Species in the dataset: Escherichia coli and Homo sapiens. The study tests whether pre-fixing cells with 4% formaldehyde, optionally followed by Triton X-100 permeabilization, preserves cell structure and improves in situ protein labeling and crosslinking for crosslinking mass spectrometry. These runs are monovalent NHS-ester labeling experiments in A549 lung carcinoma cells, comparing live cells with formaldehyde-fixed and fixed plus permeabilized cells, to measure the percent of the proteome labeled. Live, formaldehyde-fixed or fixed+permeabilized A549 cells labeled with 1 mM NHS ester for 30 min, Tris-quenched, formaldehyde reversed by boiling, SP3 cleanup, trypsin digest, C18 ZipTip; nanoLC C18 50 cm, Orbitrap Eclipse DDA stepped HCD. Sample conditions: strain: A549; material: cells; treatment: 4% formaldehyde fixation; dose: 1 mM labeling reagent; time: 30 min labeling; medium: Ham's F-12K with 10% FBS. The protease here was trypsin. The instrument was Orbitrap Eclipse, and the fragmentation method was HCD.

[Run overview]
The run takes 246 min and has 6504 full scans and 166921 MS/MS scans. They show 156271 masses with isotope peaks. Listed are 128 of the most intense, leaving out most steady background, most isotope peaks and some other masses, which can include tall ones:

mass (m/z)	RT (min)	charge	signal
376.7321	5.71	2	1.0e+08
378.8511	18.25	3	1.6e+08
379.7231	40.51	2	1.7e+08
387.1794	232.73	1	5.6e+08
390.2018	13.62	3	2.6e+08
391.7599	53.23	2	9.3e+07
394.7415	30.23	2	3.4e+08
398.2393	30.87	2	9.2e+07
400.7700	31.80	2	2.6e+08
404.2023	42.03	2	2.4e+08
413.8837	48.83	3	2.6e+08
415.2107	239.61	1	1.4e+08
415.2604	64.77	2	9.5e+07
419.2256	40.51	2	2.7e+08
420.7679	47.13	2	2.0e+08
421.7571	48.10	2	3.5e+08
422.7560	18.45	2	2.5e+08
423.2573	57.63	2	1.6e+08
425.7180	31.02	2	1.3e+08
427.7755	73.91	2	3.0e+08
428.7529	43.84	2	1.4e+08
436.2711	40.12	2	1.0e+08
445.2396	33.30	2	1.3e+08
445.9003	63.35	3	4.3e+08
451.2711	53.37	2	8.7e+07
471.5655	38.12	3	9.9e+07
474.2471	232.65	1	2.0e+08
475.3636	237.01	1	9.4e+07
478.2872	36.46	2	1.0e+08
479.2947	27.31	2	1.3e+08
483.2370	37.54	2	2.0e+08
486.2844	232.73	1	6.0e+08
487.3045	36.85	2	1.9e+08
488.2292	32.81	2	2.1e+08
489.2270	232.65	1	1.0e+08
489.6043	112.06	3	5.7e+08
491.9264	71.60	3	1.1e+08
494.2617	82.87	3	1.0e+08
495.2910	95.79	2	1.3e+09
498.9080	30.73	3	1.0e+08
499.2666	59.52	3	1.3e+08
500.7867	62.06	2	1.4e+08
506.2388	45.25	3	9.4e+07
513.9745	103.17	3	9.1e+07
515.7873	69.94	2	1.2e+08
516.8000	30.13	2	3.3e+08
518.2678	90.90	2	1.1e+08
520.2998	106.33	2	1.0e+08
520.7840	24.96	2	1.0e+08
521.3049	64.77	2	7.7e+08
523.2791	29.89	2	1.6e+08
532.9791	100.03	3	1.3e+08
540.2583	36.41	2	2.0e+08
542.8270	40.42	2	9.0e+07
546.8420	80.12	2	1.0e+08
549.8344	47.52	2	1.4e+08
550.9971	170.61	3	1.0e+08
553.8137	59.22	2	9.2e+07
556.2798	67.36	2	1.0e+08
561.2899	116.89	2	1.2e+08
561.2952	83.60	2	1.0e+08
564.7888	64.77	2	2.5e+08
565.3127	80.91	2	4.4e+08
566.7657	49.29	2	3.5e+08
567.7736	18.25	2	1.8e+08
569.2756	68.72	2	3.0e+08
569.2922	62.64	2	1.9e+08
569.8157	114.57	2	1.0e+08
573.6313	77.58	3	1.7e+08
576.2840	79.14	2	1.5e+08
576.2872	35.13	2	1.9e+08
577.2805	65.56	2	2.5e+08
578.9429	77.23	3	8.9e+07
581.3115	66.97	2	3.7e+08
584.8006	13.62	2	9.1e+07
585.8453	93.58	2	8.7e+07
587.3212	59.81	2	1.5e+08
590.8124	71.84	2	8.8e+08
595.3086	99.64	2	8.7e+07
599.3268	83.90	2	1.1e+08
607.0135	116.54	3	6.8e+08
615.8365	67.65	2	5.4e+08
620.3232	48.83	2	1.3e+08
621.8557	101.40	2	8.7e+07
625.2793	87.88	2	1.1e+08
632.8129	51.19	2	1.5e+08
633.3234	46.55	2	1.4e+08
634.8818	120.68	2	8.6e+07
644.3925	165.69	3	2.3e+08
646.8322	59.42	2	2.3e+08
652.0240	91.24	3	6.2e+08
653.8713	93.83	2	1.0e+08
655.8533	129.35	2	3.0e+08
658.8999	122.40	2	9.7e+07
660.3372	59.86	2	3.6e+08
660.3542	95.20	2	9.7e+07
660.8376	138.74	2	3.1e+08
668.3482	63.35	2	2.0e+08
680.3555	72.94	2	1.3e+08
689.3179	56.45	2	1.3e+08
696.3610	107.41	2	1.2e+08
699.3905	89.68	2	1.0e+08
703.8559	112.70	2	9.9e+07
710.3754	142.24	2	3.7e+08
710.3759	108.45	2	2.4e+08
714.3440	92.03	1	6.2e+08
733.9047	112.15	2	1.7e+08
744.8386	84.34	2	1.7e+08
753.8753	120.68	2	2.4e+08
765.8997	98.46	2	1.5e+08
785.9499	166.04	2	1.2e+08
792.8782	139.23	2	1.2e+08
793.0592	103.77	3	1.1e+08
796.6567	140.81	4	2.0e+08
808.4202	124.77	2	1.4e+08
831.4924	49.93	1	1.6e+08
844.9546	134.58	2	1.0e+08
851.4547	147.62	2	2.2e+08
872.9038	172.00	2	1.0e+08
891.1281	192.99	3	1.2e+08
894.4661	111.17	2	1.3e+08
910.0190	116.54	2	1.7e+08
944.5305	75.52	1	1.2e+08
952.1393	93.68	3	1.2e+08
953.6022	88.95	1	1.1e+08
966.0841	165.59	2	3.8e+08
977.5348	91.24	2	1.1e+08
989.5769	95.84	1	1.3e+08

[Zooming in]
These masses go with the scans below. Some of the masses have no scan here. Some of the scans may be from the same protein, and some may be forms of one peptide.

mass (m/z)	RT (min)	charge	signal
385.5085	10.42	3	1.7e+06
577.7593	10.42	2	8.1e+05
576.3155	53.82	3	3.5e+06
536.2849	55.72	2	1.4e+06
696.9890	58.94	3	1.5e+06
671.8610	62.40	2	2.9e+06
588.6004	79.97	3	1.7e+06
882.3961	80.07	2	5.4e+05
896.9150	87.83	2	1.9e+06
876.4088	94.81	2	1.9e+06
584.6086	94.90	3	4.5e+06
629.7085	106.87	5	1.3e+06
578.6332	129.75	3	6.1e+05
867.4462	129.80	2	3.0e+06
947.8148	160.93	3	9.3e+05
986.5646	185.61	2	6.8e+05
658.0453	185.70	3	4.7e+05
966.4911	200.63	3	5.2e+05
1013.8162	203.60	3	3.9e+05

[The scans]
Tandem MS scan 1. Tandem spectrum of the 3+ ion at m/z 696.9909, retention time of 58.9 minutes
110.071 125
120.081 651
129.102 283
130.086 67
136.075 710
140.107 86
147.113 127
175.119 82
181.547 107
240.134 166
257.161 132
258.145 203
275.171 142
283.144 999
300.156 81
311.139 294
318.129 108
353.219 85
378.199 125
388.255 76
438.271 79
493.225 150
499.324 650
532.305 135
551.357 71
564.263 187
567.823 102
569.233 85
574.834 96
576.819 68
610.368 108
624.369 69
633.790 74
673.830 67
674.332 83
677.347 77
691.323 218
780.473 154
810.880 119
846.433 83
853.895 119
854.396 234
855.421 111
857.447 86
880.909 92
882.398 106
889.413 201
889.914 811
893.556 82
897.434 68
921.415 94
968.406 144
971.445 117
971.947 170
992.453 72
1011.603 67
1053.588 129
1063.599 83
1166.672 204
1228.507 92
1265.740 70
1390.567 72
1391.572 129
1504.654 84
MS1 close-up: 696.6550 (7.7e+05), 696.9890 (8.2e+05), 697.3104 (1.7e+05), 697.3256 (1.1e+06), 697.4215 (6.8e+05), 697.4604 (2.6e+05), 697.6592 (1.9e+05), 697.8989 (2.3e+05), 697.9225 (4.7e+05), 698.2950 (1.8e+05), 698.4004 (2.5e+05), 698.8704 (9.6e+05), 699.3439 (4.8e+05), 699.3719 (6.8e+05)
Explained peaks:
ion	m/z
y1 +K	147.113
y2 +Q	275.171
y3 +I	388.255
y10++	673.830
y14++	853.895
y15++ +A	889.413
b2 +FY	311.139
y1-H2O	129.102
y1-NH3	130.086
y2-H2O	257.161
y2-NH3	258.145
b12-H2O	1391.572
a2	283.144
imm. H	110.071
imm. F	120.081
imm. Y	136.075
y10++ isotope	674.332
y14++ isotope	854.396
y15++ isotope	889.914
Possible peptides:
#1 FYASSGEHEK[Propionyl]C[Carbamidomethyl]GQYIQK at M+1 (40%)
From: Myoferlin (MYOF, Q9NZM1), if the peptide is right

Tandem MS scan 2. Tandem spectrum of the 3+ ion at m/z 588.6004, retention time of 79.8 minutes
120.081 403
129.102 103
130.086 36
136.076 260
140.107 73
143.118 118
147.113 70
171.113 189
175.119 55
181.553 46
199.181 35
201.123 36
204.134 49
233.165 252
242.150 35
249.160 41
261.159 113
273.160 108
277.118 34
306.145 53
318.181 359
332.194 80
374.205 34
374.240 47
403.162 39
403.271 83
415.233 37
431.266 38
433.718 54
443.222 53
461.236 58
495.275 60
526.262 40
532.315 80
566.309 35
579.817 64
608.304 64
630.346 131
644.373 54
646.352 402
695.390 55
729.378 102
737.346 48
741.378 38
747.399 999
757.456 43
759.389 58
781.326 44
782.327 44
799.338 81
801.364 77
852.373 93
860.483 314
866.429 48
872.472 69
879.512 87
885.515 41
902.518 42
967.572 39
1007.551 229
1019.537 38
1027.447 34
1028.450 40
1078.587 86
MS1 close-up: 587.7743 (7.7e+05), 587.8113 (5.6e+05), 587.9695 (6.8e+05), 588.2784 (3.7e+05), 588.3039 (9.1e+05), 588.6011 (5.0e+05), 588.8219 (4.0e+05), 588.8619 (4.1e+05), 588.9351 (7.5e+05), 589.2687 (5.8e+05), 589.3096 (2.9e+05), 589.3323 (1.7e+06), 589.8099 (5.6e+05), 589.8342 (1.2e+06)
Explained peaks:
ion	m/z
y1 +K	147.113
y2 +N	261.159
y3 +A	332.194
y4 +E	461.236
y5 +F	608.304
y6 +E	737.346
y7 +D	852.373
b7	799.338
b9 +LD	1027.447
y1-H2O	129.102
y1-NH3	130.086
y4-H2O	443.222
b7-H2O	781.326
imm. F	120.081
imm. Y	136.076
b7-H2O isotope	782.327
b9 isotope	1028.450
Possible peptides:
#1 YGGRDYSLDEFEANK (99%)
From: Myoferlin (MYOF, Q9NZM1)
Another precursor seems to contribute: VAFITGGGTGLGK (2+), giving b2 171.113, y2 204.134, b3 318.181, y4 374.240, b4 431.266, b5 532.315, b7 646.352, y9 747.399, y10 860.483, y11 1007.551, y12 1078.587

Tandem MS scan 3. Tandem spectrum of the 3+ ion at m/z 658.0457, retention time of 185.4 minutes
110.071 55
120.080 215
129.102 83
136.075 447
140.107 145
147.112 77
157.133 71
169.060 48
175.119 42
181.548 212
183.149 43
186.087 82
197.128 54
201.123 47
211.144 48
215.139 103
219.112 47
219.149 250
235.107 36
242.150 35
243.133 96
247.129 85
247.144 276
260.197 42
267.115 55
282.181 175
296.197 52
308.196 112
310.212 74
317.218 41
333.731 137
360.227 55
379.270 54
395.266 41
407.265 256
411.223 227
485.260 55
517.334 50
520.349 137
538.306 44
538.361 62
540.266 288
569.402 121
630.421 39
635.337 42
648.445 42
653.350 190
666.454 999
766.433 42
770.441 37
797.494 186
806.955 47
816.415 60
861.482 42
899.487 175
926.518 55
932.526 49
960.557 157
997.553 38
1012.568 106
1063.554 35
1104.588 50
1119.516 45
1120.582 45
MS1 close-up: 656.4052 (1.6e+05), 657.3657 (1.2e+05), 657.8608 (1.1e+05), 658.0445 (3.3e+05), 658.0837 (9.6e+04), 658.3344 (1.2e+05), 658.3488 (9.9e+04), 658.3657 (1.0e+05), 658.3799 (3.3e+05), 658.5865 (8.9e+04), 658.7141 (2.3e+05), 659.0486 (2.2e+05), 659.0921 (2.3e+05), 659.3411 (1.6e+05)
Explained peaks:
ion	m/z
y1 +K	147.112
y2 +I	260.197
y5 +PLV	569.402
y6 +P	666.454
y6++	333.731
y7 +M	797.494
y8 +Y	960.557
y13++	806.955
y13+++	538.306
b2 +VF	247.144
b3 +L	360.227
b6 +PK[Propionyl]E	770.441
b7 +E	899.487
b8 +L	1012.568
y1-H2O	129.102
a2	219.149
internal LP-CO	183.149
internal LP	211.144
internal EL-CO	215.139
internal EL	243.133
internal PK[Propionyl]	282.181
internal PPL	308.196
internal PLV	310.212
internal LPK[Propionyl]	395.266
internal PPLV	407.265
internal PK[Propionyl]E	411.223
internal PPLVI	520.349
internal PK[Propionyl]EE	540.266
internal PK[Propionyl]EEL	653.350
internal PK[Propionyl]EELY	816.415
imm. F	120.080
imm. Y	136.075
Possible peptides:
#1 VFLPK[Propionyl]EELYMPPLVIK (85%)
From: Myoferlin (MYOF, Q9NZM1)

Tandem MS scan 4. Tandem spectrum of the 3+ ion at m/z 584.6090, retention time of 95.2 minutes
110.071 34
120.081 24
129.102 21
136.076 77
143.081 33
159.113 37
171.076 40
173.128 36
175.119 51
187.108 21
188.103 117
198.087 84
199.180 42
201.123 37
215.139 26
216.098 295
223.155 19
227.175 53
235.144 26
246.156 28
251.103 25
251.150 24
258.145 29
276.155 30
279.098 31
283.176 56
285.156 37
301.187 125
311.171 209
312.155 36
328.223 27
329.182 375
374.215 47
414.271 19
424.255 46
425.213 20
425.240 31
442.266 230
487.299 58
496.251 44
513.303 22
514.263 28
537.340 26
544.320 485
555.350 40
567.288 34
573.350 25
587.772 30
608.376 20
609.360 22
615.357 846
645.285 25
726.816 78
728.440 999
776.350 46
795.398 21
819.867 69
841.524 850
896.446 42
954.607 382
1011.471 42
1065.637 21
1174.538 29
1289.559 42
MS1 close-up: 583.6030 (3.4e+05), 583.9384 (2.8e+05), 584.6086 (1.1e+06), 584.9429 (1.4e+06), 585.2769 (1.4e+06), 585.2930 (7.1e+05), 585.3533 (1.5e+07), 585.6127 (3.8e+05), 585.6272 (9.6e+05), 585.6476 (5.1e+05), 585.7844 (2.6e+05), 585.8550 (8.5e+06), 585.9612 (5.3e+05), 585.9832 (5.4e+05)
Explained peaks:
ion	m/z
y2 +EK	276.155
y6	795.398
y7 +T	896.446
y8 +D	1011.471
y9 +Y	1174.538
y9++	587.772
y10 +D	1289.559
y10++	645.285
y11++ +Y	726.816
y12++ +V	776.350
y13++ +S	819.867
b2 +IS	201.123
y1-H2O	129.102
y2-H2O	258.145
a2	173.128
imm. F	120.081
imm. Y	136.076
Possible peptides:
#1 ISVYDYDTFTRDEK (90%)
From: Myoferlin (MYOF, Q9NZM1)
Another precursor seems to contribute: NTLLIAGLQAR (2+), giving y1 175.119, b2 216.098, y2 246.156, b3 329.182, y3 374.215, b4 442.266, y4 487.299, y5 544.320, b5 555.350, y6 615.357, y7 728.440, y8 841.524, y9 954.607

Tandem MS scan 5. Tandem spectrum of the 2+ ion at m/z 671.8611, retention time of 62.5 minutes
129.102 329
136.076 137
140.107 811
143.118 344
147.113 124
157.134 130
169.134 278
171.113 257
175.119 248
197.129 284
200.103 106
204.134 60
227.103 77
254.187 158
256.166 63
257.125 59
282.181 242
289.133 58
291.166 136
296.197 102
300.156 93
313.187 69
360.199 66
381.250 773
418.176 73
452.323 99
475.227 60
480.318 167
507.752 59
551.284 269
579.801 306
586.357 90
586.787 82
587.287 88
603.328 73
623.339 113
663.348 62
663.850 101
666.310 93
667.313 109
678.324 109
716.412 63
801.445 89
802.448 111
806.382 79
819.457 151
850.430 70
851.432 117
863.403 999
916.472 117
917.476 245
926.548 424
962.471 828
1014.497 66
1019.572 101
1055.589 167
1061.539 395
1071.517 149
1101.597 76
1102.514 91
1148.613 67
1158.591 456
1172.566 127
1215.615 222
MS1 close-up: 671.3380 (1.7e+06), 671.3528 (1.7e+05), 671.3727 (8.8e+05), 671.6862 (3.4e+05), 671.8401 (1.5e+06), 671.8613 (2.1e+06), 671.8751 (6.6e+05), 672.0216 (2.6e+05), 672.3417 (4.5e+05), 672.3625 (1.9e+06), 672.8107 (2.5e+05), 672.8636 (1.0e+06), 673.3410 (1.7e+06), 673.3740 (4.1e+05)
Explained peaks:
ion	m/z
y1 +R	175.119
y5	678.324
y6 +Q	806.382
y7 +G	863.403
y8 +V	962.471
y9 +V	1061.539
y10 +P	1158.591
y10++	579.801
b2 +K[Propionyl]P	282.181
b3 +V	381.250
b4 +V	480.318
a1	157.134
a2	254.187
a4	452.323
prec-NH3++	663.348
internal PV-CO	169.134
internal PV	197.129
internal VVG	256.166
internal PVV	296.197
Possible peptides:
#1 K[Propionyl]PVVGQC[Carbamidomethyl]TIER (90%)
From: Myoferlin (MYOF, Q9NZM1)

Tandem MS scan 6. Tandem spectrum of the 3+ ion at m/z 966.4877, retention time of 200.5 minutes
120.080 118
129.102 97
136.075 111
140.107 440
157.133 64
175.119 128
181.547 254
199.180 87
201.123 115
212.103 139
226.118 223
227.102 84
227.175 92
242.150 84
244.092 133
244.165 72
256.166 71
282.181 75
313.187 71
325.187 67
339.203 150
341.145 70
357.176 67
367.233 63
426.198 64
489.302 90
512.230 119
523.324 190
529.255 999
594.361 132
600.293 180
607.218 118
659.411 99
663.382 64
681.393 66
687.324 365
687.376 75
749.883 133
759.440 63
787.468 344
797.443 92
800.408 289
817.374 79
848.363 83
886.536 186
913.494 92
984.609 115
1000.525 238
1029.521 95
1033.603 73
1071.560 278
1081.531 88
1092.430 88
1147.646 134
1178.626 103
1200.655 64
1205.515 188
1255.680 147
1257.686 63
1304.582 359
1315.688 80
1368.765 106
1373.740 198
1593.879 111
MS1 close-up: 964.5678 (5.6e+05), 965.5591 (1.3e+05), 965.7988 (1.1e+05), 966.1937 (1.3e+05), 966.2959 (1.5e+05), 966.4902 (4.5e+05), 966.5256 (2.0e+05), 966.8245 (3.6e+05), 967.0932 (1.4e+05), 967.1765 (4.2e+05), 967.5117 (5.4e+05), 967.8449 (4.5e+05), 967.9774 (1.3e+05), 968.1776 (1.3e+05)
Explained peaks:
ion	m/z
y1 +R	175.119
y4 +PPC[Carbamidomethyl]	529.255
y5 +A	600.293
y6 +S	687.324
y7 +L	800.408
y8 +L	913.494
y9 +S	1000.525
y10 +A	1071.560
y11 +K[Propionyl]	1255.680
y12 +L	1368.765
y14 +PQ	1593.879
y14++	797.443
b5	607.218
b7 +GK[Propionyl]	848.363
b9 +ED	1092.430
b10 +I	1205.515
b11 +V	1304.582
y4-NH3	512.230
internal LL-CO	199.180
internal SL	201.123
internal PQ	226.118
internal LL	227.175
internal GK[Propionyl]	242.150
internal K[Propionyl]A	256.166
internal AGK[Propionyl]	313.187
internal VPQ	325.187
internal PQL	339.203
internal PQLK[Propionyl]	523.324
internal PQLK[Propionyl]A	594.361
internal PQLK[Propionyl]AS	681.393
imm. Y	136.075
Possible peptides:
#1 C[Carbamidomethyl]DPYAGK[Propionyl]EDIVPQLK[Propionyl]ASLLSAPPC[Carbamidomethyl]R (90%)
From: Myoferlin (MYOF, Q9NZM1)

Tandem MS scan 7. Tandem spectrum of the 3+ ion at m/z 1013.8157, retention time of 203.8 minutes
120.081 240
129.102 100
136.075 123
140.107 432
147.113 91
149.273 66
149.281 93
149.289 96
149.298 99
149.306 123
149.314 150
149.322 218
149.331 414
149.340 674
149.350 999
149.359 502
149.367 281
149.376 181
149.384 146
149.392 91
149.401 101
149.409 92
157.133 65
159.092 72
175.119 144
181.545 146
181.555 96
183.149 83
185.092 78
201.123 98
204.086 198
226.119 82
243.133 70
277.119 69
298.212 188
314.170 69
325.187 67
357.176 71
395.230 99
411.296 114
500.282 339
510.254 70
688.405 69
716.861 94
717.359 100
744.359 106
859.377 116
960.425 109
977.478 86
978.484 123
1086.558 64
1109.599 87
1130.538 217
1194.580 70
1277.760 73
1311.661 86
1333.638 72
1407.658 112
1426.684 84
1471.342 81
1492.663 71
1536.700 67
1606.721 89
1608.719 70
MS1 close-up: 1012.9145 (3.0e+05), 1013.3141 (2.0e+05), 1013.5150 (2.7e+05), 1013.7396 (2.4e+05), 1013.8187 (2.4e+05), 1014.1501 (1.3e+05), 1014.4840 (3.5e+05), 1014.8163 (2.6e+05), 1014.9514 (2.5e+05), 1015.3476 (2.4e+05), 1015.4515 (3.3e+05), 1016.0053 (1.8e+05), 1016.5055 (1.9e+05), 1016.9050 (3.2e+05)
Explained peaks:
ion	m/z
y1 +K	147.113
y3 +TF	395.230
y4 +D	510.254
y6 +FS	744.359
y7 +D	859.377
y8 +T	960.425
y10 +GL	1130.538
y14	1606.721
b2 +LK[Propionyl]	298.212
b3 +I	411.296
b5 +YN	688.405
b7 +C[Carbamidomethyl]E	977.478
b10 +LEN	1333.638
b11++ +V	716.861
y1-H2O	129.102
imm. F	120.081
imm. Y	136.075
b11++ isotope	717.359
b7 isotope	978.484
Possible peptides:
#1 LK[Propionyl]IYNC[Carbamidomethyl]ELENVAEFEGLTDFSDTFK at M+1 (90%)
From: Myoferlin (MYOF, Q9NZM1)

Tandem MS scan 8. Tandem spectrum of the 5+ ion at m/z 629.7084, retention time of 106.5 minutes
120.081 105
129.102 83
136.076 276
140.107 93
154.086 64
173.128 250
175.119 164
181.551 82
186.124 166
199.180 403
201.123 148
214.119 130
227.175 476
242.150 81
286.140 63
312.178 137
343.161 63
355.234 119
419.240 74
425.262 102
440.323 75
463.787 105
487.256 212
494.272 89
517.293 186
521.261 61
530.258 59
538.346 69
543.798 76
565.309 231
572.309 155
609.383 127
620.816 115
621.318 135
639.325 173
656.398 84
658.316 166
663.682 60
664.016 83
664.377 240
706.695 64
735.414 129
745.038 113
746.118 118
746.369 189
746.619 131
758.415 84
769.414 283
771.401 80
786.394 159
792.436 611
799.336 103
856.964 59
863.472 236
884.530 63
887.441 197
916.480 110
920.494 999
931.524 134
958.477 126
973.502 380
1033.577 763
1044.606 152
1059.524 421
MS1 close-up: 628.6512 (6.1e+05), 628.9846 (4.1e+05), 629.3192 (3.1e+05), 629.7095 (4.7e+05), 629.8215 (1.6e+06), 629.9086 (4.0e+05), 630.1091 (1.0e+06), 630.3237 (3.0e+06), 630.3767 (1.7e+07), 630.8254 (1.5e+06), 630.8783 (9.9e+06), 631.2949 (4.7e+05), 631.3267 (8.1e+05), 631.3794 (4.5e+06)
Explained peaks:
ion	m/z
y1 +R	175.119
y4 +PEE	530.258
y6 +GA	658.316
y7 +L	771.401
y15++	856.964
y17+++ +FE	663.682
y18+++ +E	706.695
y19+++ +D	745.038
b7	799.336
imm. F	120.081
imm. Y	136.076
y17+++ isotope	664.016
Possible peptides:
#1 YGGRDYSLDEFEANKILHQHLGAPEER (90%)
From: Myoferlin (MYOF, Q9NZM1)
Another precursor seems to contribute: LLLGAGAVAYGVR (2+), giving b2 227.175, y4 494.272, y5 565.309, y6 664.377, y7 735.414, y8 792.436, y9 863.472, y10 920.494, y11 1033.577

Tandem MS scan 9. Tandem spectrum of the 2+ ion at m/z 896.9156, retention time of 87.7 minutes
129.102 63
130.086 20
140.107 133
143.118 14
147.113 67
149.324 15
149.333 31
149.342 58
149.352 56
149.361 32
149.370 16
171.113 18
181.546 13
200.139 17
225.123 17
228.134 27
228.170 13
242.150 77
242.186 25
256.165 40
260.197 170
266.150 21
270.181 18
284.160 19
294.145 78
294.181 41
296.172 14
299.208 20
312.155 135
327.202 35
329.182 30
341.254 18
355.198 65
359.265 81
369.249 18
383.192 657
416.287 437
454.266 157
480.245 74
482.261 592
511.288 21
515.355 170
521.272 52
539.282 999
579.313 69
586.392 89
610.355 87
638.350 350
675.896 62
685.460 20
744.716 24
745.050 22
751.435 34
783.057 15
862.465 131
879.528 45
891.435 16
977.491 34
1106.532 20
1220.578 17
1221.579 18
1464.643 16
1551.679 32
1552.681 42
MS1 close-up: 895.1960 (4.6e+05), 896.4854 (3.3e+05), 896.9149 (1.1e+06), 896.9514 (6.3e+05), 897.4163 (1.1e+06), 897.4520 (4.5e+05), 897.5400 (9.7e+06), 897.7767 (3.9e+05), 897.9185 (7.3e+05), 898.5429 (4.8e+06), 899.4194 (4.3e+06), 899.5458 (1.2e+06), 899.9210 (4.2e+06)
Explained peaks:
ion	m/z
y1 +K	147.113
y2 +F	294.181
y4 +GE	480.245
y5 +V	579.313
y8 +PSV	862.465
y9 +D	977.491
y10 +E	1106.532
y11 +N	1220.578
y13 +DE	1464.643
y14 +S	1551.679
b2 +GK[Propionyl]	242.150
b3 +S	329.182
y1-H2O	129.102
y1-NH3	130.086
b2-NH3	225.123
b3-NH3	312.155
y11 isotope	1221.579
y14 isotope	1552.681
Possible peptides:
#1 GK[Propionyl]SDENEDPSVVGEFK (40%)
From: Myoferlin (MYOF, Q9NZM1), if the peptide is right

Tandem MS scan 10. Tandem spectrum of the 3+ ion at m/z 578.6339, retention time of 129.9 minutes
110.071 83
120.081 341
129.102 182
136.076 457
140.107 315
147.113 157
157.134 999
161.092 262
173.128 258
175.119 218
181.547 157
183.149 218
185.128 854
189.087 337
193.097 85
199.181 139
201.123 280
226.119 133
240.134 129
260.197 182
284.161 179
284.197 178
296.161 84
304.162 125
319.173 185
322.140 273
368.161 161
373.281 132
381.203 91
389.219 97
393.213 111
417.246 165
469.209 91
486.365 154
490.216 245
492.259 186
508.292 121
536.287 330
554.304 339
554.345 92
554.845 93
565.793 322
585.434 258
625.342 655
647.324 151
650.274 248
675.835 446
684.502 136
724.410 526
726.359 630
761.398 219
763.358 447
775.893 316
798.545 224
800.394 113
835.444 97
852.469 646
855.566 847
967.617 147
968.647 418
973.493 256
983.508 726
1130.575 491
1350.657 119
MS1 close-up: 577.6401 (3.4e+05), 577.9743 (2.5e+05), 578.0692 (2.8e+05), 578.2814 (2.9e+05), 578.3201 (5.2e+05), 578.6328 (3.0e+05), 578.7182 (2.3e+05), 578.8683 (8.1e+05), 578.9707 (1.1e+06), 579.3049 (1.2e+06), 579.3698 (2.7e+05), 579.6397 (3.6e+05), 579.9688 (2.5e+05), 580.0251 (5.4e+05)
Explained peaks:
ion	m/z
y1 +R	175.119
y3 +GS	319.173
y6 +SED	650.274
y7 +L	763.358
y9 +PI	973.493
b3 +FK[Propionyl]G	389.219
b4 +F	536.287
b6 +PQ	761.398
b6++	381.203
a4	508.292
imm. F	120.081
Possible peptides:
#1 FK[Propionyl]GFPQPILSEDGSR (35%)
From: Myoferlin (MYOF, Q9NZM1), if the peptide is right

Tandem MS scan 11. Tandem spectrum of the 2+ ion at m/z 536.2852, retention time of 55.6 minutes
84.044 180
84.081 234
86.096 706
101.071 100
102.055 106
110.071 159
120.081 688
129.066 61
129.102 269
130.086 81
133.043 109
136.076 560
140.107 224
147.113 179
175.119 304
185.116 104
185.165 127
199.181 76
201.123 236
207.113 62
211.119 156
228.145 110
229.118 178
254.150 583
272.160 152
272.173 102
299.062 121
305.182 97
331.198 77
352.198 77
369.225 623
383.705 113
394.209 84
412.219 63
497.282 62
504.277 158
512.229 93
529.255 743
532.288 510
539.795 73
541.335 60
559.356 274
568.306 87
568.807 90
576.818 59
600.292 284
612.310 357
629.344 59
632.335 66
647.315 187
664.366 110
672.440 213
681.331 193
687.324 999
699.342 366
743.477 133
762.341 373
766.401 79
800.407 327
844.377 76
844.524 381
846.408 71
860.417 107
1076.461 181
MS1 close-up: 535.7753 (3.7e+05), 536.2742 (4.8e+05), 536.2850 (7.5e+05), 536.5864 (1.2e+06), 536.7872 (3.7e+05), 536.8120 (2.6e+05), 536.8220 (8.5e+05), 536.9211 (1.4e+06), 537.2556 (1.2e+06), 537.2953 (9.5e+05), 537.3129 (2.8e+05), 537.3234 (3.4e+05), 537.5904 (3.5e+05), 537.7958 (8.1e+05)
Against scan 6, the neutral mass is about 1825.89 Da lighter. Recurring here: scan 6's y1, y4, y5, y6 and y7.
Explained peaks:
ion	m/z
y1 +R	175.119
y4 +PPC[Carbamidomethyl]	529.255
y5 +A	600.292
y6 +S	687.324
y7 +L	800.407
b3 +ASL	272.160
y4-NH3	512.229
b3-H2O	254.150
imm. L/I	86.096
imm. C(cam)	133.043
Possible peptides:
#1 ASLLSAPPC[Carbamidomethyl]R (99%)
From: Myoferlin (MYOF, Q9NZM1)
Another precursor seems to contribute: ARPATDSFDDYPPR (3+), giving b2 228.145, y2 272.173, y3 369.225, b5 497.282, y4 532.288, b6 612.310, y5 647.315, b7 699.342, y6 762.341, b8 846.408, b10 1076.461

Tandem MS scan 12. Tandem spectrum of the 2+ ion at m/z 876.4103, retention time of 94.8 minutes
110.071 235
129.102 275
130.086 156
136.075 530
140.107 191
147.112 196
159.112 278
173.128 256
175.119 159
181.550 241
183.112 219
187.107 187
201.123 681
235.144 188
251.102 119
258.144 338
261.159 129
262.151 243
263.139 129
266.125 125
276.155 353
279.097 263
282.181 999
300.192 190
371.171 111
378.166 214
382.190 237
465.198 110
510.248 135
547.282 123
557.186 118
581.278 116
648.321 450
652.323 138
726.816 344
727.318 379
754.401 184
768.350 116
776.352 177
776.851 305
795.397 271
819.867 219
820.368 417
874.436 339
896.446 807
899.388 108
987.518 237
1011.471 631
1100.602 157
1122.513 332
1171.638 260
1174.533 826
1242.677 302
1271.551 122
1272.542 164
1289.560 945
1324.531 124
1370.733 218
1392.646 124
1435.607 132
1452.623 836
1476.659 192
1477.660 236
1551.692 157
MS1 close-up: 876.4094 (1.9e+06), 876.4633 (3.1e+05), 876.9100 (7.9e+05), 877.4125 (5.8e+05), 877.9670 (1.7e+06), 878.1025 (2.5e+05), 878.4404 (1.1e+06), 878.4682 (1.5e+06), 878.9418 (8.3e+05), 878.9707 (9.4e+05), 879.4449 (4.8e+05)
Same neutral mass as scan 4, at another charge and at about the same time. The peaks in common include scan 4's y6, y7, y8, y9, y10, y11++, y12++ and y13++.
Explained peaks:
ion	m/z
y1 +K	147.112
y2 +E	276.155
y4 +RD	547.282
y6 +FT	795.397
y7 +T	896.446
y8 +D	1011.471
y9 +Y	1174.533
y10 +D	1289.560
y11 +Y	1452.623
y11++	726.816
y12 +V	1551.692
y12++	776.352
y13++ +S	819.867
b2 +IS	201.123
b3 +V	300.192
b12	1476.659
y1-H2O	129.102
y1-NH3	130.086
y2-H2O	258.144
y10-H2O	1271.551
y10-NH3	1272.542
y11-NH3	1435.607
b2-H2O	183.112
b3-H2O	282.181
a2	173.128
internal SV-CO	159.112
internal SV	187.107
internal VY-CO	235.144
internal YD-CO	251.102
internal VY	263.139
internal YD	279.097
internal VYD	378.166
internal SVYD	465.198
internal YDYD	557.186
imm. Y	136.075
y11++ isotope	727.318
y12++ isotope	776.851
y13++ isotope	820.368
b12 isotope	1477.660
Possible peptides:
#1 ISVYDYDTFTRDEK (99%)
From: Myoferlin (MYOF, Q9NZM1)

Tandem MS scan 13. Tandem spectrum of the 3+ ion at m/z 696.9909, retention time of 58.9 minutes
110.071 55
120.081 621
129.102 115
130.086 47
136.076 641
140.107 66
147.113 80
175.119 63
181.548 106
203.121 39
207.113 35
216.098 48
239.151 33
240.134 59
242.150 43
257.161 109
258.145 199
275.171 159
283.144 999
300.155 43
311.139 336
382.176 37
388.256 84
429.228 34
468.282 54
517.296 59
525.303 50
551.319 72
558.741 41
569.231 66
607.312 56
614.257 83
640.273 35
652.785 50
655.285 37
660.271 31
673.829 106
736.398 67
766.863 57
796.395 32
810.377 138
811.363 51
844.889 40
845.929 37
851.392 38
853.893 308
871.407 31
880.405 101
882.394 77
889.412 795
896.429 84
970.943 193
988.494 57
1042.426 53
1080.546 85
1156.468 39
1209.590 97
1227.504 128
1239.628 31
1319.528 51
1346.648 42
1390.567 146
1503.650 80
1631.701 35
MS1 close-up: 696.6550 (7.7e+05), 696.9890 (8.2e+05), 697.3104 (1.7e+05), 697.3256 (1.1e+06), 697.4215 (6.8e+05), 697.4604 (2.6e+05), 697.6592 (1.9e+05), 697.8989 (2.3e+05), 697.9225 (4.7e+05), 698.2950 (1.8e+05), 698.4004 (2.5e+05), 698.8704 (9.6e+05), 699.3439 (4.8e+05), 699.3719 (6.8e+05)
Explained peaks:
ion	m/z
y1 +K	147.113
y2 +Q	275.171
y3 +I	388.256
y4 +Y	551.319
y6 +GQ	736.398
y7 +C[Carbamidomethyl]	896.429
y8 +K[Propionyl]	1080.546
y9 +E	1209.590
y10 +H	1346.648
y10++	673.829
y12++ +GE	766.863
y13++ +S	810.377
y14++ +S	853.893
y15++ +A	889.412
y16++ +Y	970.943
b2 +FY	311.139
b3 +A	382.176
y1-H2O	129.102
y1-NH3	130.086
y2-H2O	257.161
y2-NH3	258.145
y14-H2O++	844.889
y15-H2O++	880.405
a2	283.144
internal IQ	242.150
imm. H	110.071
imm. F	120.081
imm. Y	136.076
Possible peptides:
#1 FYASSGEHEK[Propionyl]C[Carbamidomethyl]GQYIQK at M+1 (90%)
From: Myoferlin (MYOF, Q9NZM1)

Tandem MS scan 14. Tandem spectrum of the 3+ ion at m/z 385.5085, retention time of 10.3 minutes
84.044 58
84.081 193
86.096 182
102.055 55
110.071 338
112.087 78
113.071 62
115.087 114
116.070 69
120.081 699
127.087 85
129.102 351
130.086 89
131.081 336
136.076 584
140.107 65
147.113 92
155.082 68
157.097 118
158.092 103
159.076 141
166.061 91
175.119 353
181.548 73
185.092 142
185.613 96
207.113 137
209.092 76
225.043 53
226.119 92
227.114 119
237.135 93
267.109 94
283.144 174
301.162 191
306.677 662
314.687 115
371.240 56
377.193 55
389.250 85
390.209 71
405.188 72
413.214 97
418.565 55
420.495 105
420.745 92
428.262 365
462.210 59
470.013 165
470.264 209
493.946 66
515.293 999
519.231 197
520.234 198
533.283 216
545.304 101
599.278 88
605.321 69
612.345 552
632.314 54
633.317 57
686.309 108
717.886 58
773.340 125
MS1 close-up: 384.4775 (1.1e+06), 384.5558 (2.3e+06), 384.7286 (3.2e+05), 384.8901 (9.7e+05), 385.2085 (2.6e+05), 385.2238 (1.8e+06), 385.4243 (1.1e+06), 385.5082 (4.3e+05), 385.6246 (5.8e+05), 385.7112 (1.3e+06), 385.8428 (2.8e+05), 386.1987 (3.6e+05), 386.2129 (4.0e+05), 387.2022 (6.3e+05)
Explained peaks:
ion	m/z
y1 +K	147.113
y3 +HE	413.214
y3++	207.113
y5 +GE	599.278
y6 +S	686.309
y7 +S	773.340
y1-H2O	129.102
y1-NH3	130.086
a2	283.144
imm. E-H2O	84.044
imm. K-NH3	84.081
imm. E	102.055
imm. H	110.071
imm. F	120.081
imm. Y	136.076
Possible peptides:
#1 FYASSGEHEK (99%)
From: Myoferlin (MYOF, Q9NZM1)
Another precursor seems to contribute: SAPSGPVR (2+), giving b2 159.076, y1 175.119, y3 371.240, y4 428.262, y5 515.293, y6 612.345

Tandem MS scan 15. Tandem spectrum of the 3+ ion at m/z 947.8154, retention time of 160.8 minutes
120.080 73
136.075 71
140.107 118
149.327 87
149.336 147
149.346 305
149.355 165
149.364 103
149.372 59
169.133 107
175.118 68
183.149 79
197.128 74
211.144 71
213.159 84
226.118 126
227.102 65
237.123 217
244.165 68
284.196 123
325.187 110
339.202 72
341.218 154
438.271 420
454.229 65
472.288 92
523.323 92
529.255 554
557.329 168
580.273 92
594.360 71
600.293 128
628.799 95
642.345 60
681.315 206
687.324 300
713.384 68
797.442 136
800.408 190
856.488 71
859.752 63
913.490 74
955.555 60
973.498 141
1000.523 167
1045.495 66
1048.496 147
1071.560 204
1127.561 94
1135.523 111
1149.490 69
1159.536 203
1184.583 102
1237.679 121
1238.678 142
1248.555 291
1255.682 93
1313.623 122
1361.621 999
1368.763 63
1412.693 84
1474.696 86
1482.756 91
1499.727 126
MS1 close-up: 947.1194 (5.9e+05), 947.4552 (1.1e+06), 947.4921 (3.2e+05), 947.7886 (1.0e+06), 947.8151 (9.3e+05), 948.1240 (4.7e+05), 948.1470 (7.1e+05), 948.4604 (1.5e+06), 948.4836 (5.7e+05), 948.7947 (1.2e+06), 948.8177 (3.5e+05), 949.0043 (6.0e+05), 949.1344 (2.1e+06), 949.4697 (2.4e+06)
Against scan 6, the neutral mass is about 56.02 Da lighter. Shared peaks include that scan's y6, y7, y8, y9, y10, y11, y12 and y14++. Moved by the same mass: that scan's b10 to 1149.490, b11 to 1248.555.
Explained peaks:
ion	m/z
y1 +R	175.118
y4 +PPC[Carbamidomethyl]	529.255
y5 +A	600.293
y6 +S	687.324
y7 +L	800.408
y8 +L	913.490
y9 +S	1000.523
y10 +A	1071.560
y11 +K[Propionyl]	1255.682
y12 +L	1368.763
y14++ +PQ	797.442
b10	1149.490
b11 +V	1248.555
y11-H2O	1237.679
internal VPQ	325.187
internal PQL	339.202
internal IVPQ	438.271
internal PQLK[Propionyl]	523.323
internal PQLK[Propionyl]A	594.360
imm. Y	136.075
y11-H2O isotope	1238.678
Possible peptides:
#1 C[Carbamidomethyl]DPYAGKEDIVPQLK[Propionyl]ASLLSAPPC[Carbamidomethyl]R (90%)
From: Myoferlin (MYOF, Q9NZM1)

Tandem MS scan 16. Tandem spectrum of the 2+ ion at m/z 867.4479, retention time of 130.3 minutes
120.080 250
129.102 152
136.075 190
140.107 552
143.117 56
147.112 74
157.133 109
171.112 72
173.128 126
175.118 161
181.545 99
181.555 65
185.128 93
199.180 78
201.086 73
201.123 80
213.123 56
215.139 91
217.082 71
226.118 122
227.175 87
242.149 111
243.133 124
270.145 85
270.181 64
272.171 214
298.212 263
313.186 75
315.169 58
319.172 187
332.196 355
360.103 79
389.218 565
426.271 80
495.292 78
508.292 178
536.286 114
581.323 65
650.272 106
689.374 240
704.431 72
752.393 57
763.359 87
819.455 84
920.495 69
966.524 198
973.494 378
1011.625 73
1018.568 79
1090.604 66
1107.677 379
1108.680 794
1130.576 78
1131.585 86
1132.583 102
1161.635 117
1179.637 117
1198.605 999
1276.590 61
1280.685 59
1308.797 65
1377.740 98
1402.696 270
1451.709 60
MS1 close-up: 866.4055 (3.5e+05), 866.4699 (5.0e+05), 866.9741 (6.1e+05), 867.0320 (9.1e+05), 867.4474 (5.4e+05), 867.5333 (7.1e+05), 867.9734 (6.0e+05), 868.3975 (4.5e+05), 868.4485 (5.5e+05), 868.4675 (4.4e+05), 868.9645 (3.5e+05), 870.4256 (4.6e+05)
Explained peaks:
ion	m/z
y1 +R	175.118
y3 +GS	319.172
y6 +SED	650.272
y7 +L	763.359
y9 +PI	973.494
y11 +PQ	1198.605
y13 +GF	1402.696
b2 +FK[Propionyl]	332.196
b3 +G	389.218
b4 +F	536.286
b2-NH3	315.169
a4	508.292
imm. F	120.080
Possible peptides:
#1 FK[Propionyl]GFPQPILSEDGSR (90%)
From: Myoferlin (MYOF, Q9NZM1)

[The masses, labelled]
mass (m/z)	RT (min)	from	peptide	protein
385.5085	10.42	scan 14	FYASSGEHEK	MYOF
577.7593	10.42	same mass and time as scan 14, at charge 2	FYASSGEHEK	MYOF
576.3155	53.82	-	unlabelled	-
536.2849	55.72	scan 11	ASLLSAPPC[Carbamidomethyl]R	MYOF
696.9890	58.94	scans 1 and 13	FYASSGEHEK[Propionyl]C[Carbamidomethyl]GQYIQK at M+1	MYOF
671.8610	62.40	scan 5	K[Propionyl]PVVGQC[Carbamidomethyl]TIER	MYOF
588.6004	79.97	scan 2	YGGRDYSLDEFEANK	MYOF
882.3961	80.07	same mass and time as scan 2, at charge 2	YGGRDYSLDEFEANK	MYOF
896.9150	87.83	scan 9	GK[Propionyl]SDENEDPSVVGEFK (only a guess)	MYOF, if the peptide is right
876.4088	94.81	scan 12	ISVYDYDTFTRDEK	MYOF
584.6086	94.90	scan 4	ISVYDYDTFTRDEK	MYOF
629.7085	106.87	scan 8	YGGRDYSLDEFEANKILHQHLGAPEER	MYOF
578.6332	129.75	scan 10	FK[Propionyl]GFPQPILSEDGSR (only a guess)	MYOF, if the peptide is right
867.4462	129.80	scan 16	FK[Propionyl]GFPQPILSEDGSR	MYOF
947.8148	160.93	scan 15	C[Carbamidomethyl]DPYAGKEDIVPQLK[Propionyl]ASLLSAPPC[Carbamidomethyl]R	MYOF
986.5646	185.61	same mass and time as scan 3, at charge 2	VFLPK[Propionyl]EELYMPPLVIK	MYOF
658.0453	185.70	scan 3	VFLPK[Propionyl]EELYMPPLVIK	MYOF
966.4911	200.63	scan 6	C[Carbamidomethyl]DPYAGK[Propionyl]EDIVPQLK[Propionyl]ASLLSAPPC[Carbamidomethyl]R	MYOF
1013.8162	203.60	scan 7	LK[Propionyl]IYNC[Carbamidomethyl]ELENVAEFEGLTDFSDTFK at M+1	MYOF

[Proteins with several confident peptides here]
- Scans 2, 3, 4, 5, 6, 7, 8, 11, 12, 13, 14, 15 and 16: 11 peptides of Myoferlin (MYOF, Q9NZM1). These scans cover residues 1361-1376, 1386-1396, 1402-1426, 1457-1473, 1478-1502, 1620-1633, 1683-1697 and 1700-1726 of its 2061 residues. Scans 1, 9 and 10 may belong here too.